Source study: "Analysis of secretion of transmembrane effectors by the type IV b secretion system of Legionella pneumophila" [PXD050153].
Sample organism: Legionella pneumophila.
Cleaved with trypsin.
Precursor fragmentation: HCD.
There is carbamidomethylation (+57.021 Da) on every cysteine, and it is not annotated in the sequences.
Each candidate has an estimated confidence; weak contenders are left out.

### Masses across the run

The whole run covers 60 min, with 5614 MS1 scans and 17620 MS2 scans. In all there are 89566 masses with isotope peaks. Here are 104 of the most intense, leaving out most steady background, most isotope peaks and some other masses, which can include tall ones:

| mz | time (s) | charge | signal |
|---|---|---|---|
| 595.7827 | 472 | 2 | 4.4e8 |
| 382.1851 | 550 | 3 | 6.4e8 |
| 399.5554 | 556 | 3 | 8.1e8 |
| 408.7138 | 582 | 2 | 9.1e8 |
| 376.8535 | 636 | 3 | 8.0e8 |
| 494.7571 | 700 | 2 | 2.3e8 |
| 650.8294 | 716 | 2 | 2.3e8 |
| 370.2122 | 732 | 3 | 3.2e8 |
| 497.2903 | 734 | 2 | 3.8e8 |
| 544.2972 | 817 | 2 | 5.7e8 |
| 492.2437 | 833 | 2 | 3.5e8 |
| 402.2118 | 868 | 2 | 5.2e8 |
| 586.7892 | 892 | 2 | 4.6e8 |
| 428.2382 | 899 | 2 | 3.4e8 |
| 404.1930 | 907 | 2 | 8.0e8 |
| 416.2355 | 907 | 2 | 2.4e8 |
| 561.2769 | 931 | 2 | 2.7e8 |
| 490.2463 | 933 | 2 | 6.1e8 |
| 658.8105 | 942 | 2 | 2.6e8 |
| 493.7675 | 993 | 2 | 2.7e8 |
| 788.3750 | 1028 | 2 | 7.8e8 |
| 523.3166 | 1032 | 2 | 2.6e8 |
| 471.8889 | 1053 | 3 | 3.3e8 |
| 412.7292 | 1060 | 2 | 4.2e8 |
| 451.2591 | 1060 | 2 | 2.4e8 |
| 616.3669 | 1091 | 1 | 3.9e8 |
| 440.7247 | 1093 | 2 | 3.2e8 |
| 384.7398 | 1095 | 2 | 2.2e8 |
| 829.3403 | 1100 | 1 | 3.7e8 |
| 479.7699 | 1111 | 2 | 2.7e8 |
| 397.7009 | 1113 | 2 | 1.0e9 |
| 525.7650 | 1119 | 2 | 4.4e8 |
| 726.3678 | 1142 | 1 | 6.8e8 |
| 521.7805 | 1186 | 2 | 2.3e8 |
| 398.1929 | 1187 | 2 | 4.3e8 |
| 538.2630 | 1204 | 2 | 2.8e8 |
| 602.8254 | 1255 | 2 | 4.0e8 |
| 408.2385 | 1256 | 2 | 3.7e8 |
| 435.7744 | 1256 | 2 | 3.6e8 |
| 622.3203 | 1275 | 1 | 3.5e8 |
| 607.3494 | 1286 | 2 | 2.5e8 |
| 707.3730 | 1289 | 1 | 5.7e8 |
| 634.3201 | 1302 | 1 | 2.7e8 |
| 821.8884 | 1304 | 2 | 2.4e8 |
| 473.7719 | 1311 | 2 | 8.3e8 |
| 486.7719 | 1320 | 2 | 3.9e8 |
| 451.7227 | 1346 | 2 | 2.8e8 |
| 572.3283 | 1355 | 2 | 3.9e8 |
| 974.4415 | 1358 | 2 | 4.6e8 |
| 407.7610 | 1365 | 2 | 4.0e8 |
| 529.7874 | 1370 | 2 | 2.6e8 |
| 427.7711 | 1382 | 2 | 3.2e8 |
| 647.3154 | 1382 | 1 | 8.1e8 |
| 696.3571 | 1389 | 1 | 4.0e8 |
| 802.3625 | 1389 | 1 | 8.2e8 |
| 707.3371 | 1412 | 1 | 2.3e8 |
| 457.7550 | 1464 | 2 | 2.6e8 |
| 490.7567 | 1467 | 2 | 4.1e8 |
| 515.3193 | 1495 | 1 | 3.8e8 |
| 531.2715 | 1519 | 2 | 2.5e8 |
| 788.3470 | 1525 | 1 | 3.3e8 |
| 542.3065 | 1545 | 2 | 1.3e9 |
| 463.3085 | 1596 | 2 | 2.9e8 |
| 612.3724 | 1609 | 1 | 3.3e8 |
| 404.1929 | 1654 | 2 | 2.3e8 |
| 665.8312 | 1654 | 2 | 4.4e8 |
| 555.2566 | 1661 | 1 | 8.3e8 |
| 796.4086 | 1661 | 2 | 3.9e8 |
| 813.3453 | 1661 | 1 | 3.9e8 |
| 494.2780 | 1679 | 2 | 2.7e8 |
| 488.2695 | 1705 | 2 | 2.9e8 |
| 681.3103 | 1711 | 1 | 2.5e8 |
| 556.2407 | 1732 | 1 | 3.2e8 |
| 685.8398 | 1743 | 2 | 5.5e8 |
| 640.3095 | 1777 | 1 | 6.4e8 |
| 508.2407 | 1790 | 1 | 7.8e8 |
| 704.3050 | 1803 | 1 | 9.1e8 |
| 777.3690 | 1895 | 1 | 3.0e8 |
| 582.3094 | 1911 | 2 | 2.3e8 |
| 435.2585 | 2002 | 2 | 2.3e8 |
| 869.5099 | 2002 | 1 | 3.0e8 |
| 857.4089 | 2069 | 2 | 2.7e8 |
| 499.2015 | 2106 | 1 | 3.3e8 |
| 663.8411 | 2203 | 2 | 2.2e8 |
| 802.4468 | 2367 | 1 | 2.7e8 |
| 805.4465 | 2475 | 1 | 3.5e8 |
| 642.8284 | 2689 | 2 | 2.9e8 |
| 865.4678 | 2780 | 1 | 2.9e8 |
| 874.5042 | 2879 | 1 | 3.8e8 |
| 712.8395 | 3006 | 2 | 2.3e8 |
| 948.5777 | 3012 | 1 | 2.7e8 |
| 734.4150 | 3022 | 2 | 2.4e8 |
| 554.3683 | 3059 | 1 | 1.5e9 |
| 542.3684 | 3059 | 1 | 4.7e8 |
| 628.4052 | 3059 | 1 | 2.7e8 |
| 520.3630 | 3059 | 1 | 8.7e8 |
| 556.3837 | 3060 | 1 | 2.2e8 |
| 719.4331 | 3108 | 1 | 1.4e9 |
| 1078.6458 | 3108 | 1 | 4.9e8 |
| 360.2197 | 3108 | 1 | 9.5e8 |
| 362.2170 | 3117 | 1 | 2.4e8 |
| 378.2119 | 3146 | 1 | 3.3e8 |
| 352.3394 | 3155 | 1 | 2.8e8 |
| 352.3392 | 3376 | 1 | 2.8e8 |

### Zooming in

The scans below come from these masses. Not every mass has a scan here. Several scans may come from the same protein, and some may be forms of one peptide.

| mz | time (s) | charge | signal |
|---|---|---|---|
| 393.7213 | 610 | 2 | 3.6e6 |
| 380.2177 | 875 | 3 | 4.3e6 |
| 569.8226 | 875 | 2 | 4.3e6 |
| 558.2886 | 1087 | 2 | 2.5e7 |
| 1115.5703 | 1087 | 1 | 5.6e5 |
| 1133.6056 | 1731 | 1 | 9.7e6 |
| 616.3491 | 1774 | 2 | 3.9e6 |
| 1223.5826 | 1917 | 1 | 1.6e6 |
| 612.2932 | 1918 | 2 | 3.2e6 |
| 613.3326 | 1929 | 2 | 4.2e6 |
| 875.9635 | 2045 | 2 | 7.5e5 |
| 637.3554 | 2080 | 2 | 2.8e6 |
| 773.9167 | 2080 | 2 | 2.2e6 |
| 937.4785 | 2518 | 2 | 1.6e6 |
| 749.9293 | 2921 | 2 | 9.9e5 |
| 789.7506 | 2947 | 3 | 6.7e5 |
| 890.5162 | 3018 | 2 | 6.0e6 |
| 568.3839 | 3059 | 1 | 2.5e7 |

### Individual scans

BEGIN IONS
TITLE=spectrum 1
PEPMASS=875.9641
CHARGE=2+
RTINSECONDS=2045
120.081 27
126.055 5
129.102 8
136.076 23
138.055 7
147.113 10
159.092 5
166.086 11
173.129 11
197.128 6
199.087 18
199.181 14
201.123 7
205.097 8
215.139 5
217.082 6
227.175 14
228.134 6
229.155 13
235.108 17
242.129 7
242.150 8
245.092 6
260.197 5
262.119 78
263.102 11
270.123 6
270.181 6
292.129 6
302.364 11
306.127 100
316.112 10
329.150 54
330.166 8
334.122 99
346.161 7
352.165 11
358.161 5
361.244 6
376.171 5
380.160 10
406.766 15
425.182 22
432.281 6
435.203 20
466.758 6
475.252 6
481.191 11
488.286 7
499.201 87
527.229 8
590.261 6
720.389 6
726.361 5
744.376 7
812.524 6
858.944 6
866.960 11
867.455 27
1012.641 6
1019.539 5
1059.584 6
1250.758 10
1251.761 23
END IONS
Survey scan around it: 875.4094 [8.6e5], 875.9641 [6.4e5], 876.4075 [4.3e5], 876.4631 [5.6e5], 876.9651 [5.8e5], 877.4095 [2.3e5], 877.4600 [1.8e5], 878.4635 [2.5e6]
Interpreted peaks:
867.455 prec-NH3^2+
866.960 prec-H2O^2+
147.113 y(1)
129.102 y(1)-H2O
242.150 b(2)
432.281 y(4)
361.244 y(3)
1059.584 y(9)
260.197 y(2)
159.092 immonium W
Proposed peptide: QLANHQWEQALATLK
Certainty: uncertain
Source protein: Protoporphyrinogen oxidase (O6C86_00045, A0AAP3HAC0), if the peptide is right

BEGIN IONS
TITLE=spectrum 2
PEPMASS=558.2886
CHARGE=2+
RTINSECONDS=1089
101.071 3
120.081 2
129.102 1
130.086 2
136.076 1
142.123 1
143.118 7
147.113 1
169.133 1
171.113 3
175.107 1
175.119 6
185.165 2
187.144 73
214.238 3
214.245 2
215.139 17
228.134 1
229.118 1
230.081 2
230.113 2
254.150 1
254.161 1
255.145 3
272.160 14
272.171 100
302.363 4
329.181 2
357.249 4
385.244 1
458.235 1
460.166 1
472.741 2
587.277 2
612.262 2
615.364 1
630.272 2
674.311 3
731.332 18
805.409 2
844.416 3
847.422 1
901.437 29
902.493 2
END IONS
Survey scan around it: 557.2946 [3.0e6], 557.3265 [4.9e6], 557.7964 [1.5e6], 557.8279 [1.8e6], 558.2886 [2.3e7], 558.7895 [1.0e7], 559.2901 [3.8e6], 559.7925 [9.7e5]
Interpreted peaks:
272.171 y(2)
187.144 a(2)
901.437 y(9)
731.332 y(7)
215.139 b(2)
272.160 b(3)
143.118 int(IG-CO)
175.119 y(1)
357.249 a(4)
171.113 int(IG)
674.311 y(6)
255.145 y(2)-NH3
587.277 y(5)
458.235 y(4)
228.134 int(GLG)
254.150 b(3)-H2O
254.161 y(2)-H2O
385.244 b(4)
Proposed peptide: TIGLGSEADPR
Certainty: secure
Source protein: VWA domain-containing protein (JBK99_14025, A0A4Q5N8Q7)

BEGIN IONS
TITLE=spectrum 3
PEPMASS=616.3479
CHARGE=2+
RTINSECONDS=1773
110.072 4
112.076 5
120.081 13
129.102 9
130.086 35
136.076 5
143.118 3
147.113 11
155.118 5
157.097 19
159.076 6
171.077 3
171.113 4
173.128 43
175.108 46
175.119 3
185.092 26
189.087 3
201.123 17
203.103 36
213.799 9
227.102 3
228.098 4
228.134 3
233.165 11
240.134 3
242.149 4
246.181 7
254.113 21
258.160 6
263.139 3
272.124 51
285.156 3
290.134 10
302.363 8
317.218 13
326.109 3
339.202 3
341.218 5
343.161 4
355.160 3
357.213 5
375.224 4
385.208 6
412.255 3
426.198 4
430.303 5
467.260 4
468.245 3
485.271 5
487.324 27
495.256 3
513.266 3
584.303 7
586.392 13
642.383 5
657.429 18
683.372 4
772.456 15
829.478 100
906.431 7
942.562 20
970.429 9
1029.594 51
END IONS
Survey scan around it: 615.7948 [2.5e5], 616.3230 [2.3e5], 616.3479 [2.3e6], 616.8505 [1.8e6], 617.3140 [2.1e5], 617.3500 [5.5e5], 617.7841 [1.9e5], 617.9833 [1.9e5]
Interpreted peaks:
829.478 y(9)
272.124 b(3)-H2O
1029.594 y(11)
175.108 a(2)
173.128 int(SI-CO)
203.103 b(2)
130.086 y(1)-NH3
487.324 y(5)
185.092 b(2)-H2O
942.562 y(10)
157.097 int(VG)
657.429 y(7)
201.123 int(SI)
772.456 y(8)
586.392 y(6)
317.218 y(3)
147.113 y(1)
290.134 b(3)
129.102 y(1)-H2O
246.181 y(2)
385.208 b(4)-H2O
341.218 int(AVGL)
430.303 y(4)
242.149 int(GLA)
343.161 int(GDAV)
171.113 int(IG)
189.087 int(TS)
171.077 int(TS-H2O)
143.118 int(IG-CO)
228.134 int(AVG)
Proposed peptide: TTSIGDAVGLAVK
Certainty: secure
Source protein: VWA domain-containing protein (JBK99_14025, A0A4Q5N8Q7)

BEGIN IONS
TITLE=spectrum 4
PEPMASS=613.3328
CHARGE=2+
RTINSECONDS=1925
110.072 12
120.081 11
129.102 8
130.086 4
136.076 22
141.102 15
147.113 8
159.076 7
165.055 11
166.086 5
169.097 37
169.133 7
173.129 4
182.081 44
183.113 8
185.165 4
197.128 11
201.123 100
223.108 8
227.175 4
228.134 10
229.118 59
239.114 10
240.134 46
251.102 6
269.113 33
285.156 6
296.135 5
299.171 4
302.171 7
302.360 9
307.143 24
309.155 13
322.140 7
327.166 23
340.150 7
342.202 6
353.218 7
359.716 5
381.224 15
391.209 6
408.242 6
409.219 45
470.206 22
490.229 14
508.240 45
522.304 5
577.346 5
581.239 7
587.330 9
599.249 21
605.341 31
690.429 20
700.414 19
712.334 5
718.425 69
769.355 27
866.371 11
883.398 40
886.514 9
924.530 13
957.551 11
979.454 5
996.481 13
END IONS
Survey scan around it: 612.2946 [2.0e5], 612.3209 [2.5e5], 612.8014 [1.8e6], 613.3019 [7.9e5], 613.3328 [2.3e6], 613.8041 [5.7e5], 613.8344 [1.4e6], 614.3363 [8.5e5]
Interpreted peaks:
718.425 b(7)
240.134 int(PAA)
508.240 y(5)
409.219 b(4)
182.081 y(1)
269.113 y(2)
605.341 b(6)
327.166 int(PAAS)
136.076 immonium Y
690.429 a(7)
700.414 b(7)-H2O
381.224 a(4)
490.229 y(5)-H2O
110.072 immonium H
957.551 b(10)
239.114 b(2)
886.514 b(9)
587.330 b(6)-H2O
353.218 int(IPAA)
322.140 y(3)-H2O
340.150 y(3)
391.209 b(4)-H2O
408.242 b(8)^2+
251.102 y(2)-H2O
359.716 b(7)^2+
577.346 a(6)
296.135 b(3)
Proposed peptide: HTGIPVIPAASY
Certainty: secure
Source protein: Lysophospholipid acyltransferase family protein (JBK99_08470, A0AAN5Q0D3)

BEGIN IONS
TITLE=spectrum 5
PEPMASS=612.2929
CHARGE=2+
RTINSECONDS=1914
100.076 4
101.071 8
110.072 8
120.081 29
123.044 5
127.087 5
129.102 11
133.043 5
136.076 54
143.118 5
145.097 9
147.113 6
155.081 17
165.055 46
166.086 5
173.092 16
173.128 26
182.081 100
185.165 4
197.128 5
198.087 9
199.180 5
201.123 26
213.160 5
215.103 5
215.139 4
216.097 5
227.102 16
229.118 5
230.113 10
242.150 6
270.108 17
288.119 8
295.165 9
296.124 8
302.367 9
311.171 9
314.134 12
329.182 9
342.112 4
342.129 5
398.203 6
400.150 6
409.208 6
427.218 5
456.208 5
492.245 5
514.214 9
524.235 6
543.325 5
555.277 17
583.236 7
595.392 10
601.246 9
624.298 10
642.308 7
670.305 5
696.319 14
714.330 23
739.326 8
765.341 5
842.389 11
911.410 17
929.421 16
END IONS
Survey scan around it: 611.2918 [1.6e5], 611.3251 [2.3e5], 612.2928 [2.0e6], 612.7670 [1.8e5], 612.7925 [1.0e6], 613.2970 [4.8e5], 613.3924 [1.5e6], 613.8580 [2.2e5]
Interpreted peaks:
182.081 y(1)
136.076 immonium Y
201.123 int(SL)
173.128 int(SL-CO)
714.330 b(7)
155.081 b(2)-H2O
270.108 b(3)-H2O
911.410 b(9)-H2O
555.277 int(PESLQ)
227.102 int(PE)
173.092 b(2)
929.421 b(9)
696.319 b(7)-H2O
314.134 int(TDP)
842.389 b(8)
145.097 a(2)
311.171 int(SLQ-H2O)
198.087 int(QS-H2O)
329.182 int(SLQ)
601.246 b(6)
295.165 y(2)
514.214 b(5)
288.119 b(3)
101.071 immonium Q
296.124 int(TDP-H2O)
583.236 b(6)-H2O
642.308 int(PESLQS)
242.150 int(LQ)
492.245 y(4)-H2O
342.129 int(DPE)
427.218 int(PESL)
216.097 int(QS)
Proposed peptide: ATDPESLQSIY
Certainty: secure
Source protein: VWA domain-containing protein (JBK99_14025, A0A4Q5N8Q7)

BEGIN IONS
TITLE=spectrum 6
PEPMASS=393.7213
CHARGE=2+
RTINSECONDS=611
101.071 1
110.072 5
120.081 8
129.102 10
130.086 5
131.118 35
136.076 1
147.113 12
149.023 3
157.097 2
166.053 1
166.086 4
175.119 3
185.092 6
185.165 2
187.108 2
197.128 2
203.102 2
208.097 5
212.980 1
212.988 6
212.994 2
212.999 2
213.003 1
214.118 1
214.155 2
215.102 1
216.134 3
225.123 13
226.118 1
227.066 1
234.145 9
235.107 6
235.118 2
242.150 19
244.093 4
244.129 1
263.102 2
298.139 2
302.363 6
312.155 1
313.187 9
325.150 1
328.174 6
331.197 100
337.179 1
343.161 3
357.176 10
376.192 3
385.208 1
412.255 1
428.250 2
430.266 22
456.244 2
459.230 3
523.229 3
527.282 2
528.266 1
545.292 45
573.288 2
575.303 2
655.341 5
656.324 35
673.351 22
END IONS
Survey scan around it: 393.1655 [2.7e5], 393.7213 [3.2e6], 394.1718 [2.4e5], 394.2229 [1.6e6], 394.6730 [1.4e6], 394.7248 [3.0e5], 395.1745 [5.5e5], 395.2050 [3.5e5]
Interpreted peaks:
331.197 y(3)
545.292 y(5)
656.324 y(6)-NH3
673.351 y(6)
430.266 y(4)
242.150 b(2)
225.123 b(2)-NH3
147.113 y(1)
357.176 b(3)
129.102 y(1)-H2O
234.145 y(2)
313.187 y(3)-H2O
328.174 y(6)-H2O^2+
185.092 int(PS)
655.341 y(6)-H2O
130.086 y(1)-NH3
244.093 int(QD)
216.134 y(2)-H2O
343.161 int(QDV)
197.128 int(VP)
214.155 a(2)
157.097 int(PS-CO)
428.250 a(4)
527.282 y(5)-H2O
187.108 int(DV-CO)
456.244 b(4)
337.179 y(6)^2+
412.255 y(4)-H2O
385.208 prec-NH3^2+
312.155 int(DVP)
528.266 y(5)-NH3
101.071 immonium Q
215.102 int(DV)
Proposed peptide: LQDVPSK
Certainty: secure
Source protein: VWA domain-containing protein (JBK99_14025, A0A4Q5N8Q7)

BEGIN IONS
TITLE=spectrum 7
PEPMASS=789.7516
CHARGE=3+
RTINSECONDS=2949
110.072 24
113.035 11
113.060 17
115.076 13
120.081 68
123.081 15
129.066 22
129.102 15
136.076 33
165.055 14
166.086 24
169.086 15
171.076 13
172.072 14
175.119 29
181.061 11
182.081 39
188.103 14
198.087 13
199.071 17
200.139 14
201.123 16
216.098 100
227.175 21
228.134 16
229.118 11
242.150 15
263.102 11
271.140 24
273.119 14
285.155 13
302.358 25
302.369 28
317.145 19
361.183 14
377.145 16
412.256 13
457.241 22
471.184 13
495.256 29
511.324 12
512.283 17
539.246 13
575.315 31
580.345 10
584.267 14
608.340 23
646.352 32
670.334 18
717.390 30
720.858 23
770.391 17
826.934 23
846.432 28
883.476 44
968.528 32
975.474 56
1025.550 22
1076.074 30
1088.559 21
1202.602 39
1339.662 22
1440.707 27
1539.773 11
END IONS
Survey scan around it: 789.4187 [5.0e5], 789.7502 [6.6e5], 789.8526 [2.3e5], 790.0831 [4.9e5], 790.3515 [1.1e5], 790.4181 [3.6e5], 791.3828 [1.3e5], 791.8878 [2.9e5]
Interpreted peaks:
216.098 b(2)
975.474 y(9)
883.476 y(16)^2+
1202.602 y(11)
968.528 y(18)^2+
646.352 y(6)
575.315 y(5)
1076.074 y(20)^2+
717.390 y(7)
175.119 y(1)
846.432 y(8)
1440.707 y(13)
110.072 immonium H
826.934 y(15)^2+
720.858 y(13)^2+
1025.550 y(19)^2+
457.241 y(4)-NH3
1339.662 y(12)
1088.559 y(10)
227.175 int(IL)
317.145 b(3)
670.334 y(12)^2+
199.071 b(2)-NH3
770.391 y(14)^2+
228.134 int(NI)
201.123 int(VT)
273.119 y(2)-NH3
188.103 a(2)
584.267 b(6)-NH3
361.183 y(3)
172.072 int(NG)
200.139 int(NI-CO)
198.087 b(2)-H2O
471.184 b(5)-NH3
285.155 int(NGI)
1539.773 y(14)
Proposed peptide: TNTNGILLVTHNIEEAATLADR picked at isotope +1
Certainty: secure
Source protein: ABC transporter ATP-binding protein (cmpD, A0A131N1D7)

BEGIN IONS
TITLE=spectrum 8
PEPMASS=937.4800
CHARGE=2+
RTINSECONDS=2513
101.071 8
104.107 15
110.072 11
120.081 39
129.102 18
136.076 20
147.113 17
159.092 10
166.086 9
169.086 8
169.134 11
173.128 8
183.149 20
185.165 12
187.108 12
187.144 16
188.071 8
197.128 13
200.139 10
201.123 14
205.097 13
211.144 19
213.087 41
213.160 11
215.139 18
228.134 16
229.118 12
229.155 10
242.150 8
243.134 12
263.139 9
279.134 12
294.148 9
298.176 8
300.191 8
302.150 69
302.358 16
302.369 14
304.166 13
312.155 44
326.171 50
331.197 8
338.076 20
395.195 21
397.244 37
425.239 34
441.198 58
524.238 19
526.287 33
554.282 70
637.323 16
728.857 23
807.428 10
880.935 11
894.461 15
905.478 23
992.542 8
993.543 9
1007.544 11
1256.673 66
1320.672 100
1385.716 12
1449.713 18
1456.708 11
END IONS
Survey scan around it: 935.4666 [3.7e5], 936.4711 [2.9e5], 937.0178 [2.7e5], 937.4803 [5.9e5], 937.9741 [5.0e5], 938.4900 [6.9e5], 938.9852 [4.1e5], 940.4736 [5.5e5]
Interpreted peaks:
1320.672 y(12)
554.282 b(5)
1256.673 y(12)-CH4SO
441.198 int(PDVE)
326.171 b(3)
312.155 int(PDV)
397.244 a(4)
425.239 b(4)
526.287 a(5)
905.478 prec-CH4SO^2+
395.195 y(3)
183.149 a(2)
211.144 b(2)
524.238 y(4)
129.102 y(1)-H2O
1449.713 y(13)
147.113 y(1)
637.323 y(5)
894.461 y(8)
1385.716 y(13)-CH4SO
880.935 y(16)^2+
1007.544 y(9)
807.428 y(7)
294.148 y(2)
298.176 a(3)
331.197 y(3)-CH4SO
Proposed peptide: LPDVEPSELSGLIETM[Oxidation]K
Certainty: secure
Source protein: ABC transporter ATP-binding protein (cmpD, A0A131N1D7)

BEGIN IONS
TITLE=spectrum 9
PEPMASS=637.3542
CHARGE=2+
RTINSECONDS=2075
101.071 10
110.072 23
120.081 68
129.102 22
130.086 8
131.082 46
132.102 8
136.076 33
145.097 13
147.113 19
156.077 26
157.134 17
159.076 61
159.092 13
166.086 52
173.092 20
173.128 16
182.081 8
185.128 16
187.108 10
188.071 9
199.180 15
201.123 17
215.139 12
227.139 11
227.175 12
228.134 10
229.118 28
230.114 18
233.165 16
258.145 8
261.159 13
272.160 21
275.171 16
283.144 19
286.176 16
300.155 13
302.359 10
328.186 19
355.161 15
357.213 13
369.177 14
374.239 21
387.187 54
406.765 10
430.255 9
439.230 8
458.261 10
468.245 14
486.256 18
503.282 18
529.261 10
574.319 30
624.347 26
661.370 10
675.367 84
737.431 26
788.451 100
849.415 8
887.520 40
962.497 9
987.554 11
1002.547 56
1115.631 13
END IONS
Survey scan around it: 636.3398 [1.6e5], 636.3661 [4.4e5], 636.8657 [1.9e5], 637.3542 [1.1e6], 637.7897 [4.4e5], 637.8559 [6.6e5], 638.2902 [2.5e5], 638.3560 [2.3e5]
Interpreted peaks:
788.451 y(7)
675.367 y(6)
159.076 b(2)
1002.547 y(9)
387.187 b(4)
131.082 a(2)
887.520 y(8)
574.319 y(5)
229.118 int(LD)
129.102 y(1)-H2O
272.160 b(3)
374.239 y(3)
173.092 int(TA)
147.113 y(1)
328.186 int(LDV)
503.282 y(4)
486.256 b(5)
157.134 int(AL-CO)
201.123 int(LD-CO)
286.176 int(LTA)
185.128 int(AL)
468.245 b(5)-H2O
369.177 b(4)-H2O
300.155 int(ALD)
357.213 y(3)-NH3
1115.631 y(10)
145.097 int(TA-CO)
215.139 int(LT)
458.261 a(5)
228.134 int(NL)
130.086 y(1)-NH3
Proposed peptide: SALDVLTAENLK
Certainty: secure
Source protein: ABC transporter ATP-binding protein (cmpD, A0A131N1D7)

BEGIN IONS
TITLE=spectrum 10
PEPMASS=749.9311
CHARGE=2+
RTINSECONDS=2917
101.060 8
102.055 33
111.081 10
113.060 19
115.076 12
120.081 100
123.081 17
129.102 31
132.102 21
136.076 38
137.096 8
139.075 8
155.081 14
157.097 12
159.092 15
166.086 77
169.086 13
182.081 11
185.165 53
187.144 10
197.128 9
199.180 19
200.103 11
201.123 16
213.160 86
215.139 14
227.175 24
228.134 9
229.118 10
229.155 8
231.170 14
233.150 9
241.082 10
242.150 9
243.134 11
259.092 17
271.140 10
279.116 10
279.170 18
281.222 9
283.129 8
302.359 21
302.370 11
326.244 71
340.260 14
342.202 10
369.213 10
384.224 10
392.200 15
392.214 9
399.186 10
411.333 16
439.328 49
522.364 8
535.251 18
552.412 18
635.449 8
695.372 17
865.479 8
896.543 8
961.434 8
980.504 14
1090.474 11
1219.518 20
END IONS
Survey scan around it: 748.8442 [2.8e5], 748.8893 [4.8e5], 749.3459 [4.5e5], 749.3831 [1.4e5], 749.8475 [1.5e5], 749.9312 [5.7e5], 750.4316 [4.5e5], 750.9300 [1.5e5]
Interpreted peaks:
213.160 b(2)
326.244 b(3)
185.165 a(2)
439.328 b(4)
132.102 y(1)
552.412 b(5)
411.333 a(4)
231.170 y(2)
340.260 int(IIL)
635.449 b(6)-H2O
896.543 b(9)
Proposed peptide: VIILLTDGANNSGVL
Certainty: secure
Source protein: VWA domain-containing protein (JBK99_14025, A0A4Q5N8Q7)

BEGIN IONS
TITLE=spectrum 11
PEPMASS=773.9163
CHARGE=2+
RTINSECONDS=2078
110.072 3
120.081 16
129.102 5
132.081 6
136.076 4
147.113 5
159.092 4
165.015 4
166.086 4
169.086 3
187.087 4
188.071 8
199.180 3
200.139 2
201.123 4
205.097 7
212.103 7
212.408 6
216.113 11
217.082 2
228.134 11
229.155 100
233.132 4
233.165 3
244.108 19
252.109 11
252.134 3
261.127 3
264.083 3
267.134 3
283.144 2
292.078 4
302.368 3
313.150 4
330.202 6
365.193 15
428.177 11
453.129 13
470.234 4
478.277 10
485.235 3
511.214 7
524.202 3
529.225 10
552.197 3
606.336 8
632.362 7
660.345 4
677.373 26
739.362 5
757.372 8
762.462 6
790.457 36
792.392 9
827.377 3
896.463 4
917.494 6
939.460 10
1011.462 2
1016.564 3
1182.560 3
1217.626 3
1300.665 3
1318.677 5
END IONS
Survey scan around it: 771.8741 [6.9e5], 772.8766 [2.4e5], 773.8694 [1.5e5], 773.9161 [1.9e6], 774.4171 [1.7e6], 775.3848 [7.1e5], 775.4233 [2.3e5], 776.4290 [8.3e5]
Interpreted peaks:
229.155 y(2)
790.457 b(7)
677.373 b(6)
365.193 b(3)
428.177 int(PNTD)
252.109 b(2)
529.225 int(PNTDT)
478.277 b(4)
757.372 y(7)
606.336 b(5)
212.103 int(PN)
330.202 y(3)
762.462 a(7)
1318.677 b(12)
739.362 y(7)-H2O
660.345 b(6)-NH3
313.150 int(PNT)
1300.665 b(12)-H2O
110.072 immonium H
1217.626 b(11)
217.082 int(TD)
Proposed peptide: NHLIQALPNTDTPL
Certainty: secure
Source protein: Protoporphyrinogen oxidase (O6C86_00045, A0AAP3HAC0)

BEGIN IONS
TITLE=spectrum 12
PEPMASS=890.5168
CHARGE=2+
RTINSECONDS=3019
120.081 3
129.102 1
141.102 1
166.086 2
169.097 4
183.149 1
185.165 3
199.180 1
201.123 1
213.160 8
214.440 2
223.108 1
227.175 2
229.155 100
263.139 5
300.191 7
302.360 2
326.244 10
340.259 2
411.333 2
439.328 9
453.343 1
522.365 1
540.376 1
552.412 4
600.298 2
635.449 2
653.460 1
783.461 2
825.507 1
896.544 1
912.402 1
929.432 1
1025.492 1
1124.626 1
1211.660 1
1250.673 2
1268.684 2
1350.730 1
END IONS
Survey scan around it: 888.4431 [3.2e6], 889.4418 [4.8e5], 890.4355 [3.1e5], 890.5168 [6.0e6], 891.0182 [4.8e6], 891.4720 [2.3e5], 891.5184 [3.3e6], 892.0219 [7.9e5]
Against scan 10, this peptide measures about 281.17 Da heavier. Shared peaks include scan 10's b(2), b(3), b(4), b(5) and b(9).
Interpreted peaks:
229.155 y(2)
326.244 b(3)
439.328 b(4)
213.160 b(2)
300.191 y(3)
552.412 b(5)
169.097 int(AP)
185.165 a(2)
1268.684 b(13)
227.175 int(II)
340.259 int(IIL)
411.333 a(4)
1250.673 b(13)-H2O
635.449 b(6)-H2O
825.507 b(8)
896.544 b(9)
141.102 int(AP-CO)
1124.626 b(11)
1211.660 b(12)
199.180 int(II-CO)
653.460 b(6)
1350.730 b(14)-NH3
453.343 int(IILL)
Proposed peptide: VIILLTDGANNSGVLAPL
Certainty: secure
Source protein: VWA domain-containing protein (JBK99_14025, A0A4Q5N8Q7)

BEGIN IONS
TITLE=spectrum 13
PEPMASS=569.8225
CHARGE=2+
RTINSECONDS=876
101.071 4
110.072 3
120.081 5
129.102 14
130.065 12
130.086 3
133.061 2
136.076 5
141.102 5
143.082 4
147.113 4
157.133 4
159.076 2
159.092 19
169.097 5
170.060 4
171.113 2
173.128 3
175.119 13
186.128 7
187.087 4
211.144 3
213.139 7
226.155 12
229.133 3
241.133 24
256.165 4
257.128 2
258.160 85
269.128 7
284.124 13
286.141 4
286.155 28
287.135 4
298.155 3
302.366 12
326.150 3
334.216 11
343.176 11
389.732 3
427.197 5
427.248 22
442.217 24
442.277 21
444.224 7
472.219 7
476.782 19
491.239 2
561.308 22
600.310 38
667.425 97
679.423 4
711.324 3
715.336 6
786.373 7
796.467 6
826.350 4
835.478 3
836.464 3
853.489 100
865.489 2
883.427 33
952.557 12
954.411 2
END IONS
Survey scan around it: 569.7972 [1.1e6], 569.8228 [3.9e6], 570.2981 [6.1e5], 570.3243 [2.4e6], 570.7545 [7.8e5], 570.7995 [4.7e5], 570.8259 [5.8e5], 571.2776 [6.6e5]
Interpreted peaks:
853.489 y(8)
667.425 y(6)
258.160 a(2)
286.155 b(2)
561.308 prec-NH3^2+
427.248 y(8)^2+
442.277 y(4)
159.092 immonium W
476.782 y(9)^2+
175.119 y(1)
284.124 int(GEP)
226.155 int(PK)
952.557 y(9)
334.216 y(6)^2+
343.176 b(3)
472.219 b(4)
444.224 a(4)
796.467 y(7)
286.141 int(VGE)
389.732 y(7)-H2O^2+
835.478 y(8)-H2O
836.464 y(8)-NH3
171.113 int(VA)
Proposed peptide: WVGEPKPVAR
Certainty: secure
Source protein: VWA domain-containing protein (JBK99_14025, A0A4Q5N8Q7)

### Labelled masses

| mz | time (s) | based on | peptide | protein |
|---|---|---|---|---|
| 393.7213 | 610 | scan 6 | LQDVPSK | VWA domain-containing protein (A0A4Q5N8Q7) |
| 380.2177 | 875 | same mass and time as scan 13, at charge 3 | WVGEPKPVAR | VWA domain-containing protein (A0A4Q5N8Q7) |
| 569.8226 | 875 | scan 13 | WVGEPKPVAR | VWA domain-containing protein (A0A4Q5N8Q7) |
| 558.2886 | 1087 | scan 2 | TIGLGSEADPR | VWA domain-containing protein (A0A4Q5N8Q7) |
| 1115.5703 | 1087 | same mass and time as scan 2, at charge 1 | TIGLGSEADPR | VWA domain-containing protein (A0A4Q5N8Q7) |
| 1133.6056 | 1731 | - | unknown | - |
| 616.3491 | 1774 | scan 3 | TTSIGDAVGLAVK | VWA domain-containing protein (A0A4Q5N8Q7) |
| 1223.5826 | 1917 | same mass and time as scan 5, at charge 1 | ATDPESLQSIY | VWA domain-containing protein (A0A4Q5N8Q7) |
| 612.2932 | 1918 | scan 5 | ATDPESLQSIY | VWA domain-containing protein (A0A4Q5N8Q7) |
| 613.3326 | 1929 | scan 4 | HTGIPVIPAASY | Lysophospholipid acyltransferase family protein (A0AAN5Q0D3) |
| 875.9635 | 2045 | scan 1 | QLANHQWEQALATLK (uncertain) | Protoporphyrinogen oxidase (A0AAP3HAC0), if the peptide is right |
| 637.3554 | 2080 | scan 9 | SALDVLTAENLK | cmpD |
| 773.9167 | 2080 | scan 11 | NHLIQALPNTDTPL | Protoporphyrinogen oxidase (A0AAP3HAC0) |
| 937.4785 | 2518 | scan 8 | LPDVEPSELSGLIETM[Oxidation]K | cmpD |
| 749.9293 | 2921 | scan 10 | VIILLTDGANNSGVL | VWA domain-containing protein (A0A4Q5N8Q7) |
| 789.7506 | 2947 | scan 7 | TNTNGILLVTHNIEEAATLADR picked at isotope +1 | cmpD |
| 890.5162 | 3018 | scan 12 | VIILLTDGANNSGVLAPL | VWA domain-containing protein (A0A4Q5N8Q7) |
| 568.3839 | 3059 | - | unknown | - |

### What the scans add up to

- Scans 2, 3, 5, 6, 10, 12 and 13: 7 peptides of VWA domain-containing protein (JBK99_14025, A0A4Q5N8Q7). These scans cover residues 86-95, 181-193, 195-201, 204-221, 236-246 and 280-290 of its 352 residues.
- Scans 7, 8 and 9: 3 peptides of ABC transporter ATP-binding protein (cmpD, A0A131N1D7). These scans cover residues 166-177, 189-210 and 274-290 of its 432 residues.